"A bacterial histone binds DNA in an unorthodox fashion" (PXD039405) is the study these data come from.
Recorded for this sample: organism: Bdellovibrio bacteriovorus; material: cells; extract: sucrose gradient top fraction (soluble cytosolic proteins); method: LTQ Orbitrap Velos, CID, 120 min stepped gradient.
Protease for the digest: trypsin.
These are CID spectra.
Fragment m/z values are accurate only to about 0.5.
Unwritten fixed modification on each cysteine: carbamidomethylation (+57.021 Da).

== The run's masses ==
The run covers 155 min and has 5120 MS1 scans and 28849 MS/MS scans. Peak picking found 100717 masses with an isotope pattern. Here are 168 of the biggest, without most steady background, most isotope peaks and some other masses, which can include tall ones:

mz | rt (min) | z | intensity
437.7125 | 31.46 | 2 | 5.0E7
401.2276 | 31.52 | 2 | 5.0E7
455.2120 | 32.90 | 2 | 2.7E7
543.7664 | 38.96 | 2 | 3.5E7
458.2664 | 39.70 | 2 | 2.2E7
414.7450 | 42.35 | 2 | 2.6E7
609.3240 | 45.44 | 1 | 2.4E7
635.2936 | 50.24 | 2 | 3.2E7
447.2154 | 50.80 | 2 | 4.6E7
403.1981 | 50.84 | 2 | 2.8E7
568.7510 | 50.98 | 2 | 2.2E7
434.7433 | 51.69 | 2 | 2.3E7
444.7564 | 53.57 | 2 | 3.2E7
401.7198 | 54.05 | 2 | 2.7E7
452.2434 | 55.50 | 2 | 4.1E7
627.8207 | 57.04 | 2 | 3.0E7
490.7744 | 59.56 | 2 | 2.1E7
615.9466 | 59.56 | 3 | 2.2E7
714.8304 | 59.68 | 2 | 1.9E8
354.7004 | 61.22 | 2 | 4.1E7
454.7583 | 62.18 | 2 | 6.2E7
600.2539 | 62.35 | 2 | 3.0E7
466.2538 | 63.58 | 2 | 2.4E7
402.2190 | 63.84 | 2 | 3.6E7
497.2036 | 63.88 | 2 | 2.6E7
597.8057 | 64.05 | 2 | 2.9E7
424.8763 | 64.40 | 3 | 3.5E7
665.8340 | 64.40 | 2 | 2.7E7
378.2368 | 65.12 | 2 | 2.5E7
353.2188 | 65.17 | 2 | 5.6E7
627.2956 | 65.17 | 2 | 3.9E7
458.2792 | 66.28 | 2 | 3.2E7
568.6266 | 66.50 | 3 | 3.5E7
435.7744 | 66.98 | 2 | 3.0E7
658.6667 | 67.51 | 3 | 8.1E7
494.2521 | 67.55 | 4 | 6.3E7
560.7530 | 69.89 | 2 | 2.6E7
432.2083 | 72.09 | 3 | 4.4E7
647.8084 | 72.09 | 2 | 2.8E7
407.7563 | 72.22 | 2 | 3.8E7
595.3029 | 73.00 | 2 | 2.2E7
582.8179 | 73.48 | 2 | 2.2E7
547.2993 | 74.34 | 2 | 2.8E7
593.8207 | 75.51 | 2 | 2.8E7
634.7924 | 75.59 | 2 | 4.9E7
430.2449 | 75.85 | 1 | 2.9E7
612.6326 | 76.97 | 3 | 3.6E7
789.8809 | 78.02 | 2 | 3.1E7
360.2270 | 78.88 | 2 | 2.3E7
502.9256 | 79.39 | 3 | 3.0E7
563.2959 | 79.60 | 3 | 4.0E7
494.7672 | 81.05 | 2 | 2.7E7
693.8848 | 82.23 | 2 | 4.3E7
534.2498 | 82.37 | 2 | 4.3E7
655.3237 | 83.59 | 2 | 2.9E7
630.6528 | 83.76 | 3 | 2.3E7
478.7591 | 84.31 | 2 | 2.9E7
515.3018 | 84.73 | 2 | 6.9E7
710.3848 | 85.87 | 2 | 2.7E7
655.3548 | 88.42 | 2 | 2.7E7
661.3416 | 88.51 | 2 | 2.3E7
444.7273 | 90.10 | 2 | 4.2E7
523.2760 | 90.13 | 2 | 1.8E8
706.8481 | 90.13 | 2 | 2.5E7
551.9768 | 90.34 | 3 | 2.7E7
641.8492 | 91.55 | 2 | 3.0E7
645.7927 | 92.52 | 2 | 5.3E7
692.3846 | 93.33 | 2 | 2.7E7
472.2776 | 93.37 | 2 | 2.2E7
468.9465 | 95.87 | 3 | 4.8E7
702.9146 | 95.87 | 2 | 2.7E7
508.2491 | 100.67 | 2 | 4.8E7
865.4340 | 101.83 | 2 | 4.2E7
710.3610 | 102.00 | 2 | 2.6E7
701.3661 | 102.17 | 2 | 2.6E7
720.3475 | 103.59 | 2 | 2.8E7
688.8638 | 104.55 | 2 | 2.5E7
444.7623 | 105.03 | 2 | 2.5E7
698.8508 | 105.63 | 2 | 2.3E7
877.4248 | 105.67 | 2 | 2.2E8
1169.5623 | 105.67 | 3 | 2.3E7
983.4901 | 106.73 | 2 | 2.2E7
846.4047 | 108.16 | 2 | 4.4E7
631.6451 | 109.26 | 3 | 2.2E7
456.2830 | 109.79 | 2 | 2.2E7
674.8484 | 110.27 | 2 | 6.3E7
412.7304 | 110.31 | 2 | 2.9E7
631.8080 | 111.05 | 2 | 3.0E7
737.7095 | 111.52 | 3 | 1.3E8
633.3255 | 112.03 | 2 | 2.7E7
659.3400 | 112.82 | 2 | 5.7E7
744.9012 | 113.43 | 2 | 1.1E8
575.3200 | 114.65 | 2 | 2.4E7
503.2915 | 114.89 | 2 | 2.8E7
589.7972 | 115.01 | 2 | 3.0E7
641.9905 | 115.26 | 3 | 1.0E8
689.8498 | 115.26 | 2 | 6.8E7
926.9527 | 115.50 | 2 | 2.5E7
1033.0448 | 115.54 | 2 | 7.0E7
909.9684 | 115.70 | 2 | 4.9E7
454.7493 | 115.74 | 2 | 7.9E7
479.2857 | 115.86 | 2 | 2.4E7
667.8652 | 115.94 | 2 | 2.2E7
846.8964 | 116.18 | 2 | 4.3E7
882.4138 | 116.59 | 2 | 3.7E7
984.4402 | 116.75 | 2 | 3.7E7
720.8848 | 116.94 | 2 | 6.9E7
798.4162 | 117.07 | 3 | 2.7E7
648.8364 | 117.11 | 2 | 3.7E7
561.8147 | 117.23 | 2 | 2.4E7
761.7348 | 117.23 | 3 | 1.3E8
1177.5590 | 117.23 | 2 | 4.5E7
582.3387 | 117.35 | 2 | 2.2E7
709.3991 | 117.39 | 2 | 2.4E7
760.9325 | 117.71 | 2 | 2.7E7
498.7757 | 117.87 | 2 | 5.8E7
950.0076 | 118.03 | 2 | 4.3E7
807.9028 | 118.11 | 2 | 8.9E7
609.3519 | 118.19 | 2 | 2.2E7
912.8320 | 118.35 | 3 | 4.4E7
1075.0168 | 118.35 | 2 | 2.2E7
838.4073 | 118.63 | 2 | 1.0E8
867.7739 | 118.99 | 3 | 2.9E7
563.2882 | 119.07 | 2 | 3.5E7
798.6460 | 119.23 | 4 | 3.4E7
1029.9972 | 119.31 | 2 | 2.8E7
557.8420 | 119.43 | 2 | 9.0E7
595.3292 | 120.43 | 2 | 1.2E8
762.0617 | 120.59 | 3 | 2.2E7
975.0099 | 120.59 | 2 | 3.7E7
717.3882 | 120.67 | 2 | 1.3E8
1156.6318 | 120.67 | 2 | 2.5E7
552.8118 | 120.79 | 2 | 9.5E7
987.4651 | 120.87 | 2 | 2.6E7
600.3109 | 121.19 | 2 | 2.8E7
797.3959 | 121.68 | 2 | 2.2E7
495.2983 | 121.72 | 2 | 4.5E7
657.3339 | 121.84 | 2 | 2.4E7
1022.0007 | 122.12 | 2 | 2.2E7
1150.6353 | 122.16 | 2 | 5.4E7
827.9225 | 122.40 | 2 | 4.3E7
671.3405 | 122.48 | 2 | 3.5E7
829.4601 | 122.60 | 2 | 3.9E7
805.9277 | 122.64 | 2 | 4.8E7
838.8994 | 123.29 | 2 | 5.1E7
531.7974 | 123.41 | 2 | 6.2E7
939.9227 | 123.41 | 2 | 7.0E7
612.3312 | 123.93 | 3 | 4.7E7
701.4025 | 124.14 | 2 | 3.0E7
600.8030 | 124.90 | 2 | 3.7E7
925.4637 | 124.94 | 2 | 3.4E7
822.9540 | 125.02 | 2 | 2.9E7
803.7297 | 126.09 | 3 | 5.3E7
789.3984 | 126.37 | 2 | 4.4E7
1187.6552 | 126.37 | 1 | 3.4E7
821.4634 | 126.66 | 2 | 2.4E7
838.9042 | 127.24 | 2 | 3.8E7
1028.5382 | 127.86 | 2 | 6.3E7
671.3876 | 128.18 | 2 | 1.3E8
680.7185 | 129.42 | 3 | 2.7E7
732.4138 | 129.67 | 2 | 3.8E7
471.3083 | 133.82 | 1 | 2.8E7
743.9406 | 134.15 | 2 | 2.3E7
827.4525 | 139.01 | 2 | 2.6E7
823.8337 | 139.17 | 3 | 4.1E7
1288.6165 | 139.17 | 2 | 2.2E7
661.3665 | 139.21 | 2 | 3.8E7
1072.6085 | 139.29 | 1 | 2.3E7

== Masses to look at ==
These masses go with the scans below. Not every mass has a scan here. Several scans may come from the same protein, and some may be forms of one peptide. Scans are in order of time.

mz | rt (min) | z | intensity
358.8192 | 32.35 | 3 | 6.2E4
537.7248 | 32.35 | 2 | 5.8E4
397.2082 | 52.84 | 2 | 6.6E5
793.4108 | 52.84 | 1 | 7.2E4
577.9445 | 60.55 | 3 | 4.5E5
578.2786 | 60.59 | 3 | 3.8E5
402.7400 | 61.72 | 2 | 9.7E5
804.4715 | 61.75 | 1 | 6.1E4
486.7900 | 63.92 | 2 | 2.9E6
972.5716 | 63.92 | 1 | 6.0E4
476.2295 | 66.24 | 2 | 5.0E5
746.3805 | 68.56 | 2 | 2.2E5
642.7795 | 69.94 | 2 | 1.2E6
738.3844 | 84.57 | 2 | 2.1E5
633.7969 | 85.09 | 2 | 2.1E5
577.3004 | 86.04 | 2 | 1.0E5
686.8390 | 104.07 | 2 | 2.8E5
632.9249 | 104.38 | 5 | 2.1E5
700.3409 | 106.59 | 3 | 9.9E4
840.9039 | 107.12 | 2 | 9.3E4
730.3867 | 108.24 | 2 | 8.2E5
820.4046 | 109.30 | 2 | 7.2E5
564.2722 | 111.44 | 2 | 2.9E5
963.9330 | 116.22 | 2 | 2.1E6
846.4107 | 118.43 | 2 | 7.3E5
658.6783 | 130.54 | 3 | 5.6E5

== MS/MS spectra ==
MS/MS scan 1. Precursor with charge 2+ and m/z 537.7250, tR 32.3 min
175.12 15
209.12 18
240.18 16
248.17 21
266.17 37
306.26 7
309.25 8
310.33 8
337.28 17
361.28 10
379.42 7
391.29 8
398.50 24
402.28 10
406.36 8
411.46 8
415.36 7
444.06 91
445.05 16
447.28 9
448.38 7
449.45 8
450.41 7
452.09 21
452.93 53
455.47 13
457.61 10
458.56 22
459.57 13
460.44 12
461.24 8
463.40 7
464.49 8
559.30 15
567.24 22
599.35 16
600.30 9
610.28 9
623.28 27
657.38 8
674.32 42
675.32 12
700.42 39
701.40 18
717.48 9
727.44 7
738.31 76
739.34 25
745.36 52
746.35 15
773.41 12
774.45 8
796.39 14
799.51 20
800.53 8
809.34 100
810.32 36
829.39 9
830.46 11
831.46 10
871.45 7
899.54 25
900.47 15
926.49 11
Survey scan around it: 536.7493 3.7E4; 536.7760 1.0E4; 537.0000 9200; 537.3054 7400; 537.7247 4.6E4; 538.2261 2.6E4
Identified fragments: y1 +R (175.12); y2 +W (361.28); y4 +DM(ox) (623.28); y5 +D (738.31); y6 +A (809.34); b3 +AGH (266.17); b4 +A (337.28); b5 +D (452.09); b6 +D (567.24); b3-H2O (248.17); a4 (309.25); y5 13C (739.34); y6 13C (810.32)
Top hit: AGHADDM(ox)WR
Reliability: 0.99
Source protein: Chorismate synthase (aroC, Q6MHP7)

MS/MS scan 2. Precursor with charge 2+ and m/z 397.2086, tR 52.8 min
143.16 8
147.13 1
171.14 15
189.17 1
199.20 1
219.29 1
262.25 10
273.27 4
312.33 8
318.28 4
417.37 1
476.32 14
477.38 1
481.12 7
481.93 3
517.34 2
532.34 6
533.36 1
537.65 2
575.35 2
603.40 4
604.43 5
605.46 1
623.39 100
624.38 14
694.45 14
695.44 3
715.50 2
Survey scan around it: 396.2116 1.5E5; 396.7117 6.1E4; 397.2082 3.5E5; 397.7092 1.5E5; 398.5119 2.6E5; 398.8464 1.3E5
Identified fragments: y2 +DK (262.25); y4 +VD (476.32); y5 +F (623.39); y5^2 (312.33); y6 +A (694.45); b2 +VA (171.14); b3 +F (318.28); b4 +V (417.37); b5 +D (532.34); a2 (143.16); y4 13C (477.38); b5 13C (533.36); y5 13C (624.38); y6 13C (695.44)
Top hit: VAFVDDK
Reliability: 0.99
Source protein: Alkylphosphonate ABC tranporter (phoD, Q6MPJ4)

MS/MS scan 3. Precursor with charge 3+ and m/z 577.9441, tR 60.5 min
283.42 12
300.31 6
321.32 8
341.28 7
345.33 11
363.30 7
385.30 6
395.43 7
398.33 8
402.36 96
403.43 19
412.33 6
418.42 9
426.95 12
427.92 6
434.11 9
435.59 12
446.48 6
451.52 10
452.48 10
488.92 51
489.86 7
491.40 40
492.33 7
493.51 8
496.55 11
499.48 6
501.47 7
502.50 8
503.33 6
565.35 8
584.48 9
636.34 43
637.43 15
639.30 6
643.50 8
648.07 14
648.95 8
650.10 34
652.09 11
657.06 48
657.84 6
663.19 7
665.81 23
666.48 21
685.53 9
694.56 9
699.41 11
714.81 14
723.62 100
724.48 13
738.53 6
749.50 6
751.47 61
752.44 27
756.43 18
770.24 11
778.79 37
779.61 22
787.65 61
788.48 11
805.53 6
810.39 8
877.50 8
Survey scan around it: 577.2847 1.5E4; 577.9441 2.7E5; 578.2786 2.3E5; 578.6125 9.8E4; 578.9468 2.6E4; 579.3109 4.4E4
Identified fragments: y3 +GIR (345.33); y4 +G (402.36); y5 +Y (565.35); y5^2 (283.42); y6 +A (636.34); y7 +D (751.47); y9^2 +PQ (488.92); y12^2 +HQG (650.10); y13^2 +F (723.62); y14^2 +Q (787.65); b6 (699.41); b7 +G (756.43); b9^2 +PQ (491.40); b11^2 +DA (584.48); b12^2 +Y (665.81); b13^2 +G (694.56); y4-NH3 (385.30); b8-H2O^2 (418.42); b12-H2O^2 (657.06); b13-H2O^2 (685.53); y4 13C (403.43); y6 13C (637.43); y7 13C (752.44)
Top hit: GTQFHQGPQDAYGGIR
Reliability: 0.99
Source protein: Chorismate synthase (aroC, Q6MHP7)

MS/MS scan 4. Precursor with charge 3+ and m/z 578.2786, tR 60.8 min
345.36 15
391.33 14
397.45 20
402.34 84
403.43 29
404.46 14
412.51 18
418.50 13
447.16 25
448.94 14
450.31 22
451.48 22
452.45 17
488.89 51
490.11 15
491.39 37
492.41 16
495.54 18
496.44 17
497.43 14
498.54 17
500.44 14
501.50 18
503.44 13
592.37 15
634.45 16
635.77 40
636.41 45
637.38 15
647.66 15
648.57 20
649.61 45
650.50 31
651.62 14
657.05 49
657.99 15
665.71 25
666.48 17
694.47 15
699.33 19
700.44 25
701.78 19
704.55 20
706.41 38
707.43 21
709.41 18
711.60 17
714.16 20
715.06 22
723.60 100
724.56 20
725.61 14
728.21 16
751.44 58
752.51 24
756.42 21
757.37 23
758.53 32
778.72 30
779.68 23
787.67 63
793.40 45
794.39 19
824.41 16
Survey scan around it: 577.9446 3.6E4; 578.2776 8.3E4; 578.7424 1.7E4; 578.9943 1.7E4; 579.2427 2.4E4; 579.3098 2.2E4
Identified fragments: y3 +GIR (345.36); y4 +G (402.34); y6 +AY (636.41); y7 +D (751.44); y9^2 +PQ (488.89); y13^2 (723.60); y14^2 +Q (787.67); b6 (699.33); b7 +G (756.42); b9^2 +PQ (491.39); b13^2 (694.47); y4 13C (403.43); y6 13C (637.38); y7 13C (752.51)
Top hit: GTQFHQGPQDAYGGIR picked at isotope +1
Reliability: 0.90
Source protein: Chorismate synthase (aroC, Q6MHP7)

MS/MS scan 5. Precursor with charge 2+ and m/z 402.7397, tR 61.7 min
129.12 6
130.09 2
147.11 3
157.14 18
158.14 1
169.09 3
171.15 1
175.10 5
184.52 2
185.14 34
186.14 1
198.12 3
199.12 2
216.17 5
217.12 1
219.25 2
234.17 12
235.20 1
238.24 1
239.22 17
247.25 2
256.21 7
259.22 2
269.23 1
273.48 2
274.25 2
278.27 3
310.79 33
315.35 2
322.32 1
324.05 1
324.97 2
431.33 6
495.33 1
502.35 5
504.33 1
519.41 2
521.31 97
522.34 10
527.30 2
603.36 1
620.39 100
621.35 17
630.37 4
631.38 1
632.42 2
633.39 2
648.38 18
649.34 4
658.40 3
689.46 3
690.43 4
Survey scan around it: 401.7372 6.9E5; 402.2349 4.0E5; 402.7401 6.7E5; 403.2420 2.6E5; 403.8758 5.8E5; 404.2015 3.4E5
Identified fragments: y1 +R (175.10); y4 +FAQ (521.31); y5 +V (620.39); y5^2 (310.79); b2 +AL (185.14); b4 +VF (431.33); b5 +A (502.35); b6 +Q (630.37); a3 (256.21); a2 or y1-H2O (157.14); y4 13C (522.34); y5 13C (621.35); b6 13C (631.38)
Top hit: ALVFAQR
Reliability: 0.98
Source protein: Uncharacterized protein (Bd1852, Q6MLZ9)

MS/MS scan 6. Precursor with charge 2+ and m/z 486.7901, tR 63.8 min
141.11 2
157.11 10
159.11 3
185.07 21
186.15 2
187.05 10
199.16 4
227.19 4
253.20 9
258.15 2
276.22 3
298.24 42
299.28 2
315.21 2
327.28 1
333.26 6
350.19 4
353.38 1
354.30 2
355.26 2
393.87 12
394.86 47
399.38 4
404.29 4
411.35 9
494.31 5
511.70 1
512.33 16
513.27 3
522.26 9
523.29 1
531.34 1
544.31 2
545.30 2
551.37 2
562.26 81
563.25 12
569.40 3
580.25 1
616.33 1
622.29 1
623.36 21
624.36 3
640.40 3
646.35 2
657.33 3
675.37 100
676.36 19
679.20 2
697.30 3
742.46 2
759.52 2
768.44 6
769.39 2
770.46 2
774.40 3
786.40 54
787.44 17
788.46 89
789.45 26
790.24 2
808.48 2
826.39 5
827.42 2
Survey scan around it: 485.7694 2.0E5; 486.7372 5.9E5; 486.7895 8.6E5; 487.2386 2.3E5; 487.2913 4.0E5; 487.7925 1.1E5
Identified fragments: y2 +EK (276.22); y3 +G (333.26); y4 +A (404.29); y6 +TG (562.26); y7 +I (675.37); y8 +I (788.46); y8^2 (394.86); b2 +AL (185.07); b3 +I (298.24); b4 +I (411.35); b5 +T (512.33); b6 +G (569.40); b7 +A (640.40); b8 +G (697.30); b9 +E (826.39); y2-H2O (258.15); y7-H2O (657.33); b5-H2O (494.31); b7-NH3 (623.36); a2 (157.11); b5 13C (513.27); y6 13C (563.25); b7-NH3 13C (624.36); y7 13C (676.36); y8 13C (789.45); b9 13C (827.42)
Top hit: ALIITGAGEK
Reliability: 0.99
Source protein: Uncharacterized protein (Bd1852, Q6MLZ9)

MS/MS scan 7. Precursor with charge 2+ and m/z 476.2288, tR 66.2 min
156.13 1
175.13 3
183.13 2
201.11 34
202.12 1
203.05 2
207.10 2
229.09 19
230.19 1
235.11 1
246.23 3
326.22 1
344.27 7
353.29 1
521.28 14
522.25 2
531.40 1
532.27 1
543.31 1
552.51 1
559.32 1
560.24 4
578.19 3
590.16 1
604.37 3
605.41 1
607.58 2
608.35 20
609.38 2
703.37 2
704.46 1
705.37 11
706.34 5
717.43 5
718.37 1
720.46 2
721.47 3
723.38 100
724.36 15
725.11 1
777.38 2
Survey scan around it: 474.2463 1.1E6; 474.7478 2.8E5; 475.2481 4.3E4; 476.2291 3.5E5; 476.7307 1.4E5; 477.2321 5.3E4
Identified fragments: y1 +R (175.13); y2 +A (246.23); y4 +FQ (521.28); y5 +S (608.35); y6 +D (723.38); b2 +DI (229.09); b3 +D (344.27); b5 +SF (578.19); y6-H2O (705.37); b5-H2O (560.24); a2 (201.11); y4 13C (522.25); y5 13C (609.38); y6 13C (724.36)
Top hit: DIDSFQAR
Reliability: 0.99
Source protein: Chorismate synthase (aroC, Q6MHP7)

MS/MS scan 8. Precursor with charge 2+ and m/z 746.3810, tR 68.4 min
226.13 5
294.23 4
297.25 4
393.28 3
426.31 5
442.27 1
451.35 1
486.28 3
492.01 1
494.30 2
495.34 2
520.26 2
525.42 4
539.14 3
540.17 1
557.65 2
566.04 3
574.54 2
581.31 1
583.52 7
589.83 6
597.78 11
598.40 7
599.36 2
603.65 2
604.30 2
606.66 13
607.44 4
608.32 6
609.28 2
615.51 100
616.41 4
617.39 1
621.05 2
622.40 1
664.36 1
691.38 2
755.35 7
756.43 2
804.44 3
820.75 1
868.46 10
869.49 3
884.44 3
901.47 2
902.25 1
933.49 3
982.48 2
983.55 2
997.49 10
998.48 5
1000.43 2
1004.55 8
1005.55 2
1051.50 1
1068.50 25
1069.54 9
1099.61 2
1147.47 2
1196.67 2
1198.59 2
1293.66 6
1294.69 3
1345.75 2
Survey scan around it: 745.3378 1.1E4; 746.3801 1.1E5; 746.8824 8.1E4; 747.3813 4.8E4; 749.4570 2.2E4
Identified fragments: y2 +M(ox)K (294.23); y3 +V (393.28); y4 +T (494.30); y5 +N (608.32); y6 +M(ox) (755.35); y7 +L (868.46); y8 +E (997.49); y9 +A (1068.50); y11 +PQ (1293.66); b8 (884.44); b9 +N (998.48); b11 +TV (1198.59); b12 +M(ox) (1345.75); y10-H2O^2 (589.83); y5 13C (609.28); y6 13C (756.43); y7 13C (869.49); y9 13C (1069.54); y11 13C (1294.69)
Top hit: VVPQAELM(ox)NTVM(ox)K
Reliability: 0.99
Source protein: Uncharacterized protein (Bd1852, Q6MLZ9)

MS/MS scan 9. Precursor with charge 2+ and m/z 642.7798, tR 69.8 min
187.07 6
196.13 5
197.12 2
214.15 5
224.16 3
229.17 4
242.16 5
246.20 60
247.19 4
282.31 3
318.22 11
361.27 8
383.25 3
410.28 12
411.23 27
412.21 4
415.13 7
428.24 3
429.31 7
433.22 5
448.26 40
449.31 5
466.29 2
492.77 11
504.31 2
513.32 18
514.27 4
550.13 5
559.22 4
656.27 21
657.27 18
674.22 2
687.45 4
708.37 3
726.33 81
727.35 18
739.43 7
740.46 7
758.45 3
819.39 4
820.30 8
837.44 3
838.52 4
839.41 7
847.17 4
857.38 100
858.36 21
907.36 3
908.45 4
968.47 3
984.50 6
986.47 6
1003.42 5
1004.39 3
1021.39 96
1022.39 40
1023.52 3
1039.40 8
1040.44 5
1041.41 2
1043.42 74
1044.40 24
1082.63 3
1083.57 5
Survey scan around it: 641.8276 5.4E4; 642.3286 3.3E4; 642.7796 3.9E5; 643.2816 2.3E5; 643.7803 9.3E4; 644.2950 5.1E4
Identified fragments: y2 +AR (246.20); y3 +D (361.27); y4 +S (448.26); y6 +DY (726.33); y7 +M (857.38); y7^2 (429.31); y8 +E (986.47); y9 +G (1043.42); b2 +QI (242.16); b4 +GE (428.24); b5 +M (559.22); b6 +D (674.22); b7 +Y (837.44); b9 +SD (1039.40); y2-NH3 (229.17); y6-H2O (708.37); y7-H2O (839.41); y8-H2O (968.47); y9-H2O^2 (513.32); b2-H2O (224.16); b3-NH3 (282.31); b4-H2O (410.28); b4-NH3 (411.23); b6-H2O (656.27); b7-H2O (819.39); b7-NH3 (820.30); b8-NH3 (907.36); b9-H2O (1021.39); a2 (214.15); b4-NH3 13C (412.21); y4 13C (449.31); y6 13C (727.35); y7 13C (858.36); b9-H2O 13C (1022.39); b9 13C (1040.44); y9 13C (1044.40)
Top hit: QIGEMDYSDAR
Reliability: 0.99
Source protein: Uncharacterized protein (Bd1852, Q6MLZ9)

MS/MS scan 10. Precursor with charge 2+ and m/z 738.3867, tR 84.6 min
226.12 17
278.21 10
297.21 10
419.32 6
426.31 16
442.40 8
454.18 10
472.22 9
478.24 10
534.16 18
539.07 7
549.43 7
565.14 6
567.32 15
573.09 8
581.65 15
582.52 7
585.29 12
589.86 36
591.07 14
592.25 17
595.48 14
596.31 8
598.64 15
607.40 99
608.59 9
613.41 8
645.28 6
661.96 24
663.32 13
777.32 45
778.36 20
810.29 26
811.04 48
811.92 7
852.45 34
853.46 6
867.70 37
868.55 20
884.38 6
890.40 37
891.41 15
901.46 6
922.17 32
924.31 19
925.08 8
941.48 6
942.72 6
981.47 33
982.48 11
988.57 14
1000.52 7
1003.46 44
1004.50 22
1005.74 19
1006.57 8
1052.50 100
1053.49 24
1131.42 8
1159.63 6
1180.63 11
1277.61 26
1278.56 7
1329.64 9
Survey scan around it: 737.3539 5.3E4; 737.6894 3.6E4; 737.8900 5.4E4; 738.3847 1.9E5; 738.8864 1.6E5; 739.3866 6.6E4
Compared with scan 8, this peptide measures about 15.99 Da lighter. Recurring here: that scan's b8. Moved by the same mass: scan 8's b12 to 1329.64, y5 to 592.25, y7 to 852.45, y8 to 981.47, y9 to 1052.50.
Identified fragments: y5 (592.25); y7 +LM(ox) (852.45); y8 +E (981.47); y9 +A (1052.50); y11 +PQ (1277.61); b8 (884.38); b12 (1329.64); b3-H2O or y2 (278.21); y4 or b5-NH3 (478.24); y10 or b11-H2O (1180.63); y7 13C (853.46); y8 13C (982.48); y9 13C (1053.49); y11 13C (1278.56)
Top hit: VVPQAELM(ox)NTVMK
Reliability: 0.85
Competing matches: VVPQAELMNTVM(ox)K (0.15)
Localization is not certain.
Source protein: Uncharacterized protein (Bd1852, Q6MLZ9)

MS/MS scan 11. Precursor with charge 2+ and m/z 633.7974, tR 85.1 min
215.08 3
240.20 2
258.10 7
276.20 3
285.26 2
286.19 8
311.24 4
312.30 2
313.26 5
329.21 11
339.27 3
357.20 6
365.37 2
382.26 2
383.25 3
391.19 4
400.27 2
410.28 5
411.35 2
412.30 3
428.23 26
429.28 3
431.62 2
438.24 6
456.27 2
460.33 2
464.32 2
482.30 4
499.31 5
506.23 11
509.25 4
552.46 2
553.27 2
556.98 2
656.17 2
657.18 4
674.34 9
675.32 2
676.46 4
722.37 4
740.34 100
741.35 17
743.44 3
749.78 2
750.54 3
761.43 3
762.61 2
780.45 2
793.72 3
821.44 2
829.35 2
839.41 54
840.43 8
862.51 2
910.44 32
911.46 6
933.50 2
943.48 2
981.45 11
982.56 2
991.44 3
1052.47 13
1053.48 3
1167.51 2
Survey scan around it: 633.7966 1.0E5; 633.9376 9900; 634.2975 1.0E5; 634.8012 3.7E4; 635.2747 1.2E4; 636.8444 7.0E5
Identified fragments: y2 +EK (276.20); y3 +D (391.19); y4 +D (506.23); y6 +FS (740.34); y7 +V (839.41); y8 +A (910.44); y9 +A (981.45); y10 +A (1052.47); y11 +D (1167.51); b2 +VD (215.08); b3 +A (286.19); b4 +A (357.20); b5 +A (428.23); b7 +VF (674.34); b8 +S (761.43); b10 +DD (991.44); y6-H2O (722.37); y7-H2O (821.44); b4-H2O (339.27); b5-H2O (410.28); b6-H2O (509.25); b8-H2O (743.44); a4 (329.21); a5 (400.27); a6 (499.31); b5-H2O 13C (411.35); b5 13C (429.28); b7 13C (675.32); y6 13C (741.35); b8 13C (762.61); y7 13C (840.43); y8 13C (911.46); y9 13C (982.56); y10 13C (1053.48)
Top hit: VDAAAVFSDDEK
Reliability: 0.99
Source protein: Alkylphosphonate ABC tranporter (phoD, Q6MPJ4)

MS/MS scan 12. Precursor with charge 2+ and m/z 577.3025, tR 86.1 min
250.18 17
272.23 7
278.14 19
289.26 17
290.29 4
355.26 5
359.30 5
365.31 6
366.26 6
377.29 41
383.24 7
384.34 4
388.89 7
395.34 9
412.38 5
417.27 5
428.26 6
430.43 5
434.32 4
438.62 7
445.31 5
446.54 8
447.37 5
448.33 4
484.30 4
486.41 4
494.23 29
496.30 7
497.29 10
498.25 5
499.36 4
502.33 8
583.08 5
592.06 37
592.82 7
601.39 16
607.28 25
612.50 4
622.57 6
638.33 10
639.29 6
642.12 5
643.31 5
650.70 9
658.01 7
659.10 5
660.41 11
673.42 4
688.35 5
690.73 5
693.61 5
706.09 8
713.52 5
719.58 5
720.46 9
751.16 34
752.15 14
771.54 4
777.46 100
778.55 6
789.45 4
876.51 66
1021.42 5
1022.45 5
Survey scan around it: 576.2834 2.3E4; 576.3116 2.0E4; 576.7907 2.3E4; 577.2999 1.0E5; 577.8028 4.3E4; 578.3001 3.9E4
Identified fragments: y3 +AM(ox)K (365.31); y4 +E (494.23); y5 +I (607.28); y6 +L (720.46); y7 +G (777.46); y8 +V (876.51); b2 +NY (278.14); b3 +V (377.29); b4 +G (434.32); b6 +LI (660.41); b7 +E (789.45); b3-H2O (359.30); b4-NH3 (417.27); b6-NH3 (643.31); a2 (250.18); y7 13C (778.55)
Top hit: NYVGLIEAM(ox)K
Reliability: 0.99
Source protein: Alkylphosphonate ABC tranporter (phoD, Q6MPJ4)

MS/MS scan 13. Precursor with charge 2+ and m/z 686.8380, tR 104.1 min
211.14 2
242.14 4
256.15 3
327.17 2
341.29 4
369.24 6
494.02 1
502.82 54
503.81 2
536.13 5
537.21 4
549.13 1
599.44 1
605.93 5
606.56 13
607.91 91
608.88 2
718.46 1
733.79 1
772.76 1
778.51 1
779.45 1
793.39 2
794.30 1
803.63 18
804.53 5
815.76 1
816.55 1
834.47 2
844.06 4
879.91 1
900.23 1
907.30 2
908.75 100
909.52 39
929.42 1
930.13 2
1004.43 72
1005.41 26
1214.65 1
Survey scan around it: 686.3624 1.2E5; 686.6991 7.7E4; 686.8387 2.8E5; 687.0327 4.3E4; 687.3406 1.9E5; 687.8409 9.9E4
Identified fragments: y6 (793.39); y7 +N (907.30); y8 +P (1004.43); y8^2 (502.82); y10^2 +PI (607.91); b4 (369.24); a4 (341.29); y6 13C (794.30); y8 13C (1005.41)
Top hit: SAPIPNDPFCVR
Reliability: 0.90
Source protein: Alkylphosphonate ABC tranporter (phoD, Q6MPJ4)

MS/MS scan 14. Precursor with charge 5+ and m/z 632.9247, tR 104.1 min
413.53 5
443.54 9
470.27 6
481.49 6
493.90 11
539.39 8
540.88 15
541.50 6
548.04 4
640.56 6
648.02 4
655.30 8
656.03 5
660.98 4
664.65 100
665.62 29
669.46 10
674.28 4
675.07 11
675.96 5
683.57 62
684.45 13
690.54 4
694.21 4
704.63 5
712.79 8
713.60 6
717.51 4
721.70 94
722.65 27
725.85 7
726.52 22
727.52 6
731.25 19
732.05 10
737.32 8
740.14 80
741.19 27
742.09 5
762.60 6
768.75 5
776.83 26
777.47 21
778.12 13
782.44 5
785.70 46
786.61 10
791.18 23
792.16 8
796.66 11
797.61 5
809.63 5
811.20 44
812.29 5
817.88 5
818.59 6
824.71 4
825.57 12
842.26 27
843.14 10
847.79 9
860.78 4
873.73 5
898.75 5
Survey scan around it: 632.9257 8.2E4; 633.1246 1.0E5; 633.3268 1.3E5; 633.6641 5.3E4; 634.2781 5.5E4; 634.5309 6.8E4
Identified fragments: y12^2 (664.65); y13^2 +N (721.70); y14^2 +Q (785.70); y15^2 +I (842.26); b14^2 (683.57); b15^2 +L (740.14); b16^2 +I (796.66)
Top hit: AQDNGESHGGVAEILIQNPPAHLGQPVFHK
Reliability: 0.60
Competing matches: anything else (0.40)
Source protein: Chorismate synthase (aroC, Q6MHP7), if the peptide is right

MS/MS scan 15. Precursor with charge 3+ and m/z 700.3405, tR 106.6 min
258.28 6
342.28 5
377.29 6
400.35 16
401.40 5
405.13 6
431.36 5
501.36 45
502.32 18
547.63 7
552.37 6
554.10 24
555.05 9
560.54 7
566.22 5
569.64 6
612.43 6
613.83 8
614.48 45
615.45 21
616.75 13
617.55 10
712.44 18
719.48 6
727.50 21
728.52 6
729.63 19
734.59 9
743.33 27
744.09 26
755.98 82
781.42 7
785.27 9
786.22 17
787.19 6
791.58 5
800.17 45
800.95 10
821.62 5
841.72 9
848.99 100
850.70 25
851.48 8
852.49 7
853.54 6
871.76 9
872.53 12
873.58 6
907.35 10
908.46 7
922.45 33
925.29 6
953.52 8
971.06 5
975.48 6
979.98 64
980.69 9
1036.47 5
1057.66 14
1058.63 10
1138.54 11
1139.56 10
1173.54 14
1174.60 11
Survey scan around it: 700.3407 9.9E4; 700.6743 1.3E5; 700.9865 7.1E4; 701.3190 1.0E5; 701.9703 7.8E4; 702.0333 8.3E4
Identified fragments: y3 +PQR (400.35); y4 +T (501.36); y5 +I (614.48); y6 +I (727.50); y14^2 (907.35); b4 (552.37); b7 +PYY (975.48); b8 +Y (1138.54); b11^2 +SM(ox)I (743.33); b12^2 +I (800.17); b13^2 +T (850.70); b11-H2O^2 (734.59); b13-H2O^2 (841.72); a2 (258.28); y3 13C (401.40); y4 13C (502.32); y5 13C (615.45); y6 13C (728.52); b8 13C (1139.56)
Top hit: VWHEPYYYSM(ox)IITPQR
Reliability: 0.99
Source protein: Alkylphosphonate ABC tranporter (phoD, Q6MPJ4)

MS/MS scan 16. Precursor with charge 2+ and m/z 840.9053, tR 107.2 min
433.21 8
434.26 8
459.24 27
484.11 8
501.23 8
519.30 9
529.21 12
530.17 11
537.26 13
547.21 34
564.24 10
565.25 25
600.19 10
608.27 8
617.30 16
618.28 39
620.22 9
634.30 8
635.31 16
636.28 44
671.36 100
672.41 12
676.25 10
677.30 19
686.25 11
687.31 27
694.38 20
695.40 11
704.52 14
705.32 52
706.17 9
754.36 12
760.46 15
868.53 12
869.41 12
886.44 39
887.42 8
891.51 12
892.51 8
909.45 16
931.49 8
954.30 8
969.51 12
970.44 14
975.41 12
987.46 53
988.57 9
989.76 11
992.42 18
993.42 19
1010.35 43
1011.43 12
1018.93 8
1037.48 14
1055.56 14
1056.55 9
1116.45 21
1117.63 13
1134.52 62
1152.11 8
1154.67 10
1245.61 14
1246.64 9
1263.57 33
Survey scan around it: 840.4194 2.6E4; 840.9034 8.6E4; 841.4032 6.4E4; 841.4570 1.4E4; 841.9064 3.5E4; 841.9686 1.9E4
Identified fragments: y4 (459.24); y6 +PD (671.36); y8 +NT (886.44); y9 +T (987.46); y10 +F (1134.52); y11 +E (1263.57); b5 (547.21); b6 +F (694.38); b8 +TN (909.45); b9 +T (1010.35); y7-H2O (754.36); y9-NH3 (970.44); y11-H2O (1245.61); b5-H2O (529.21); b6-H2O (676.25); b6-NH3 (677.30); b9-H2O (992.42); b9-NH3 (993.42); a5 (519.30); y6 13C (672.41); b6 13C (695.40); y8 13C (887.42); y9 13C (988.57); b9 13C (1011.43); y11-H2O 13C (1246.64)
Top hit: GFNVEFTNTPDGNIR
Reliability: 0.99
Source protein: Solute-binding protein family 3/N-terminal domain-containing protein (Bd0257, Q6MR42)

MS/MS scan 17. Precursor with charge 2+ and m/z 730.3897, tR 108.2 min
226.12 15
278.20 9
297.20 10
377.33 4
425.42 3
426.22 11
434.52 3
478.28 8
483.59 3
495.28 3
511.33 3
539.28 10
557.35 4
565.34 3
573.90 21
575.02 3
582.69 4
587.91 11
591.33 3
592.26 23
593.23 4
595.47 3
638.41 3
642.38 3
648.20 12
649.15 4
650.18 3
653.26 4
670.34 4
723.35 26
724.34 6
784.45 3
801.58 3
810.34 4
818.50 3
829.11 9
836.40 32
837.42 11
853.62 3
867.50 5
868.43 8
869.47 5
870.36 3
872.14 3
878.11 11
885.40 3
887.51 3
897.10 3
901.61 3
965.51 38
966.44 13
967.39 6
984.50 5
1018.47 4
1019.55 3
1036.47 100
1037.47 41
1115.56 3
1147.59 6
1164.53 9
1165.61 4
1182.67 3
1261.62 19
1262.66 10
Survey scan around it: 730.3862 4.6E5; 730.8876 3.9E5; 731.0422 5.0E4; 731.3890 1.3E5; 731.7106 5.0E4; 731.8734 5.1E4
Relative to scan 10, the neutral mass is about 15.99 Da lighter. The peaks in common include that scan's y5. Shifted by that mass: scan 10's b8 to 868.43, y7 to 836.40, y8 to 965.51, y9 to 1036.47, y11 to 1261.62.
Identified fragments: y3 +VMK (377.33); y5 +NT (592.26); y6 +M (723.35); y7 +L (836.40); y8 +E (965.51); y9 +A (1036.47); y10 +Q (1164.53); y11 +P (1261.62); b5 (495.28); b8 +ELM (868.43); b11 +NTV (1182.67); y7-H2O (818.50); y9-H2O (1018.47); y10-NH3 (1147.59); y10-H2O^2 (573.90); b3-H2O or y2 (278.20); y5 13C (593.23); y6 13C (724.34); y7 13C (837.42); b8 13C (869.47); y8 13C (966.44); y9 13C (1037.47); y11 13C (1262.66)
Top hit: VVPQAELMNTVMK
Reliability: 0.99
Source protein: Uncharacterized protein (Bd1852, Q6MLZ9)

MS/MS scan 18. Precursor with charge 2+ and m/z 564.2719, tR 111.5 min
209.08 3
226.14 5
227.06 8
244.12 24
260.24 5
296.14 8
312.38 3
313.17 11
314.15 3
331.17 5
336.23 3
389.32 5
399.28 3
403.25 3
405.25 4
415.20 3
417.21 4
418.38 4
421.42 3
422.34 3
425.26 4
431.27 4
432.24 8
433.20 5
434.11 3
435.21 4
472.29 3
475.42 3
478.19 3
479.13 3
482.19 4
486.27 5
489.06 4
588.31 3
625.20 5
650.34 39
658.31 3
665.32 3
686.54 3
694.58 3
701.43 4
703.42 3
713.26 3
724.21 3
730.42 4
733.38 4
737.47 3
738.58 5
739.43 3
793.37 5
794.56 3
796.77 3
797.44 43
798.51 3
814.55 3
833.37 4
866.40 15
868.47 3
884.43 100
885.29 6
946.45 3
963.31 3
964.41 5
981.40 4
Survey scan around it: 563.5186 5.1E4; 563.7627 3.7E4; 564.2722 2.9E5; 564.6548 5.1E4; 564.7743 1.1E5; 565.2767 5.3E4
Identified fragments: y2 +LK (260.24); y3 +E (389.32); y5 +FN (650.34); y6 +F (797.44); y7 +S (884.43); b2 +DQ (244.12); b3 +S (331.17); b4 +F (478.19); b5 +F (625.20); b7 +NE (868.47); b8 +L (981.40); y4-NH3 (486.27); y7-H2O (866.40); b2-H2O (226.14); b2-NH3 (227.06); b3-H2O (313.17); b8-NH3 (964.41); y6 13C (798.51); y7 13C (885.29)
Top hit: DQSFFNELK
Reliability: 0.99
Source protein: Solute-binding protein family 3/N-terminal domain-containing protein (Bd0257, Q6MR42)

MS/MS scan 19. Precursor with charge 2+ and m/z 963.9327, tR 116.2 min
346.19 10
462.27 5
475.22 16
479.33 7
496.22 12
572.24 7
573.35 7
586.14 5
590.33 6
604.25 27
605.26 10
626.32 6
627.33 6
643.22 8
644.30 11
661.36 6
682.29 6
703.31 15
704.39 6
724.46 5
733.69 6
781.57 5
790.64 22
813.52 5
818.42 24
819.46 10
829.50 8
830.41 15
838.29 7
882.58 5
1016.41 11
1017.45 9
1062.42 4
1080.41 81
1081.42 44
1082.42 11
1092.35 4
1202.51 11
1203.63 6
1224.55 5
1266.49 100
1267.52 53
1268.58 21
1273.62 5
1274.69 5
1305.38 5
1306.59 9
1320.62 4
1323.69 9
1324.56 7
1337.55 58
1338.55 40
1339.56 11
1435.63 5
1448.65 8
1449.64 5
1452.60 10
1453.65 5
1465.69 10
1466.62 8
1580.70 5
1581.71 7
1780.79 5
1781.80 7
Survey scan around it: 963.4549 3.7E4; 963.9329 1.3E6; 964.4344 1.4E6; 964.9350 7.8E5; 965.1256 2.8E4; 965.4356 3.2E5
Identified fragments: y3 +AQK (346.19); y4 +E (475.22); y5 +E (604.25); y6 +V (703.31); y7 +D (818.42); y9 +DM(ox) (1080.41); y10 +W (1266.49); y11 +A (1337.55); y12 +Q (1465.69); y13^2 +N (790.64); b4 (462.27); b5 +Q (590.33); b6 +A (661.36); b10 (1224.55); b11 +V (1323.69); b12 +E (1452.60); b13 +E (1581.71); b15 +AQ (1780.79); y9-H2O (1062.42); y11-NH3 (1320.62); y12-NH3 (1448.65); y12-H2O^2 (724.46); b5-H2O (572.24); b6-H2O (643.22); b6-NH3 (644.30); b7-H2O (829.50); b7-NH3 (830.41); b9-NH3 (1092.35); b11-NH3 (1306.59); b12-NH3 (1435.63); y5 13C (605.26); y6 13C (704.39); y7 13C (819.46); y9 13C (1081.42); y10 13C (1267.52); b11 13C (1324.56); y11 13C (1338.55); y12-NH3 13C (1449.64); b12 13C (1453.65); y12 13C (1466.62)
Top hit: FSINQAWDM(ox)DVEEAQK
Reliability: 0.99
Source protein: Uncharacterized protein (Bd1852, Q6MLZ9)

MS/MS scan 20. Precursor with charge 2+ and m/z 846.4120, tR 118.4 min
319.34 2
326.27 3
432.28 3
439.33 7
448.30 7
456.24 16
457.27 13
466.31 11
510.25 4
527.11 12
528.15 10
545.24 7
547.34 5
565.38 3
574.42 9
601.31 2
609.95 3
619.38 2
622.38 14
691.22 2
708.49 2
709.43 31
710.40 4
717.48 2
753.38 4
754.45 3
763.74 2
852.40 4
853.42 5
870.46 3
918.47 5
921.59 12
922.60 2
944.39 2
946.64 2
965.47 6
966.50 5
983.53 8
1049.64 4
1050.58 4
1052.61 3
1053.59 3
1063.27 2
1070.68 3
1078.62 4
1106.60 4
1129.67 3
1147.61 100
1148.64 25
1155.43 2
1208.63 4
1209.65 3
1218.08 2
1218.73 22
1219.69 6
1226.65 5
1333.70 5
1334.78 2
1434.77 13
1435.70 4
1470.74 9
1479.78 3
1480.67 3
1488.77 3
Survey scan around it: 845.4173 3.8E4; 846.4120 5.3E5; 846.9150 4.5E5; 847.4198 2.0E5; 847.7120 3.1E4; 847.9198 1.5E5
Identified fragments: y3 +DGK (319.34); y4 +F (466.31); y5 +V (565.38); y6 +G (622.38); y7 +S (709.43); y9 +VL (921.59); y10 +E (1050.58); y11 +P (1147.61); y11^2 (574.42); y12 +A (1218.73); y12^2 (609.95); y13 +D (1333.70); y14 +T (1434.77); b5 (545.24); b8 +PEV (870.46); b9 +L (983.53); b10 +S (1070.68); b12 +GV (1226.65); b14 +FD (1488.77); y4-H2O (448.30); y5-H2O (547.34); y11-H2O (1129.67); b4-H2O (456.24); b7-H2O (753.38); b8-H2O (852.40); b8-NH3 (853.42); b9-H2O (965.47); b10-H2O (1052.61); b12-H2O (1208.63); b14-H2O (1470.74); y7 13C (710.40); y9 13C (922.60); y11 13C (1148.64); y12 13C (1219.69); y13 13C (1334.78); y14 13C (1435.70)
Top hit: QETDAPEVLSGVFDGK
Reliability: 0.99
Source protein: Chorismate synthase (aroC, Q6MHP7)

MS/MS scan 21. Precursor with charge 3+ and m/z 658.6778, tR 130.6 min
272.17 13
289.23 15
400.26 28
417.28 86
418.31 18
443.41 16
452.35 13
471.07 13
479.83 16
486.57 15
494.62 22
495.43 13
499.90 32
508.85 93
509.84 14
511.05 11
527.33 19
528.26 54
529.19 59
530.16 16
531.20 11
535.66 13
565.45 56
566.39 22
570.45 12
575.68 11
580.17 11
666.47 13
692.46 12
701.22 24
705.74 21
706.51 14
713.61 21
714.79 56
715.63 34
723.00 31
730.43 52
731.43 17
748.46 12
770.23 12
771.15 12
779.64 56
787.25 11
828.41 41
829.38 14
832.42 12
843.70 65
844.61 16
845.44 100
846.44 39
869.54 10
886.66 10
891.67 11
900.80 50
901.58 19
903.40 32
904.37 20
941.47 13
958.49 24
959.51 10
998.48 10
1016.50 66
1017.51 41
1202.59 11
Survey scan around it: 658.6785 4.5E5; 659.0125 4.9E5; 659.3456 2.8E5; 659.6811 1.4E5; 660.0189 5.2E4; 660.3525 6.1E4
Identified fragments: y2 +NR (289.23); y3 +Q (417.28); y6 +ALE (730.43); y7 +D (845.44); y8 +I (958.49); y8^2 (479.83); y15^2 (886.66); b7 (832.42); b8 +A (903.40); b8^2 (452.35); b9 +L (1016.50); b9^2 (508.85); b10^2 +I (565.45); b13^2 +DAL (714.79); b14^2 +E (779.64); b15^2 +Q (843.70); b16^2 +N (900.80); y2-NH3 (272.17); y7-NH3 (828.41); y8-NH3 (941.47); y9-H2O^2 (527.33); b8-H2O^2 (443.41); b9-H2O (998.48); b9-H2O^2 (499.90); b16-H2O^2 (891.67); y3 13C (418.31); y6 13C (731.43); y7-NH3 13C (829.38); y7 13C (846.44); b8 13C (904.37); y8 13C (959.51); b9 13C (1017.51)
Top hit: TTHTLMFALIDALEQNR
Reliability: 0.99
Source protein: Alkylphosphonate ABC tranporter (phoD, Q6MPJ4)

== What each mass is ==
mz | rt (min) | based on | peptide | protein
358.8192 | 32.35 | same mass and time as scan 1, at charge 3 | AGHADDM(ox)WR | aroC
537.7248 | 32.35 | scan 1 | AGHADDM(ox)WR | aroC
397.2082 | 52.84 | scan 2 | VAFVDDK | phoD
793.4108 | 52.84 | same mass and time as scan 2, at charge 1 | VAFVDDK | phoD
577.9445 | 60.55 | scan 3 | GTQFHQGPQDAYGGIR | aroC
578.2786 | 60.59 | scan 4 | GTQFHQGPQDAYGGIR picked at isotope +1 | aroC
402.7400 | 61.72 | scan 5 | ALVFAQR | Uncharacterized protein (Q6MLZ9)
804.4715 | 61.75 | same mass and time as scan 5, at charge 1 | ALVFAQR | Uncharacterized protein (Q6MLZ9)
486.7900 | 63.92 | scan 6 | ALIITGAGEK | Uncharacterized protein (Q6MLZ9)
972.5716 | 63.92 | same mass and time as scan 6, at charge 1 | ALIITGAGEK | Uncharacterized protein (Q6MLZ9)
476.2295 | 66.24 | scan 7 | DIDSFQAR | aroC
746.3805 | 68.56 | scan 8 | VVPQAELM(ox)NTVM(ox)K | Uncharacterized protein (Q6MLZ9)
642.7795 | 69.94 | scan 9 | QIGEMDYSDAR | Uncharacterized protein (Q6MLZ9)
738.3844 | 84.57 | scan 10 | VVPQAELM(ox)NTVMK (site uncertain) | Uncharacterized protein (Q6MLZ9)
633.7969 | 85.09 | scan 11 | VDAAAVFSDDEK | phoD
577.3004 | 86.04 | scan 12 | NYVGLIEAM(ox)K | phoD
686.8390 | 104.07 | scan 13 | SAPIPNDPFCVR | phoD
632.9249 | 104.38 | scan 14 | AQDNGESHGGVAEILIQNPPAHLGQPVFHK (uncertain) | aroC, if the peptide is right
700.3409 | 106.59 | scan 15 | VWHEPYYYSM(ox)IITPQR | phoD
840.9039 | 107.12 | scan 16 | GFNVEFTNTPDGNIR | Solute-binding protein family 3/N-terminal domain-containing protein (Q6MR42)
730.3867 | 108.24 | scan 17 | VVPQAELMNTVMK | Uncharacterized protein (Q6MLZ9)
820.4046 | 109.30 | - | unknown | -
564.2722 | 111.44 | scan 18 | DQSFFNELK | Solute-binding protein family 3/N-terminal domain-containing protein (Q6MR42)
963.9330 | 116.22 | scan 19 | FSINQAWDM(ox)DVEEAQK | Uncharacterized protein (Q6MLZ9)
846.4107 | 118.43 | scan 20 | QETDAPEVLSGVFDGK | aroC
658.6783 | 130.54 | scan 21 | TTHTLMFALIDALEQNR | phoD

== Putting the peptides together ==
- Scans 1, 3, 4, 7 and 20: 4 peptides of Chorismate synthase (aroC, Q6MHP7). These scans cover residues 63-78, 107-115, 181-188 and 264-279 of its 341 residues. Scan 14 may belong here too.
- Scans 2, 11, 12, 13, 15 and 21: 6 peptides of Alkylphosphonate ABC tranporter (phoD, Q6MPJ4). These scans cover residues 70-79, 109-124, 138-144, 187-198, 221-232 and 242-258 of its 296 residues.
- Scans 5, 6, 8, 9, 10, 17 and 19: 5 peptides of Uncharacterized protein (Bd1852, Q6MLZ9). These scans cover residues 45-65, 84-90, 187-199 and 217-232 of its 265 residues.
- Scans 16 and 18: 2 peptides of Solute-binding protein family 3/N-terminal domain-containing protein (Bd0257, Q6MR42). These scans cover residues 117-125 and 151-165 of its 251 residues.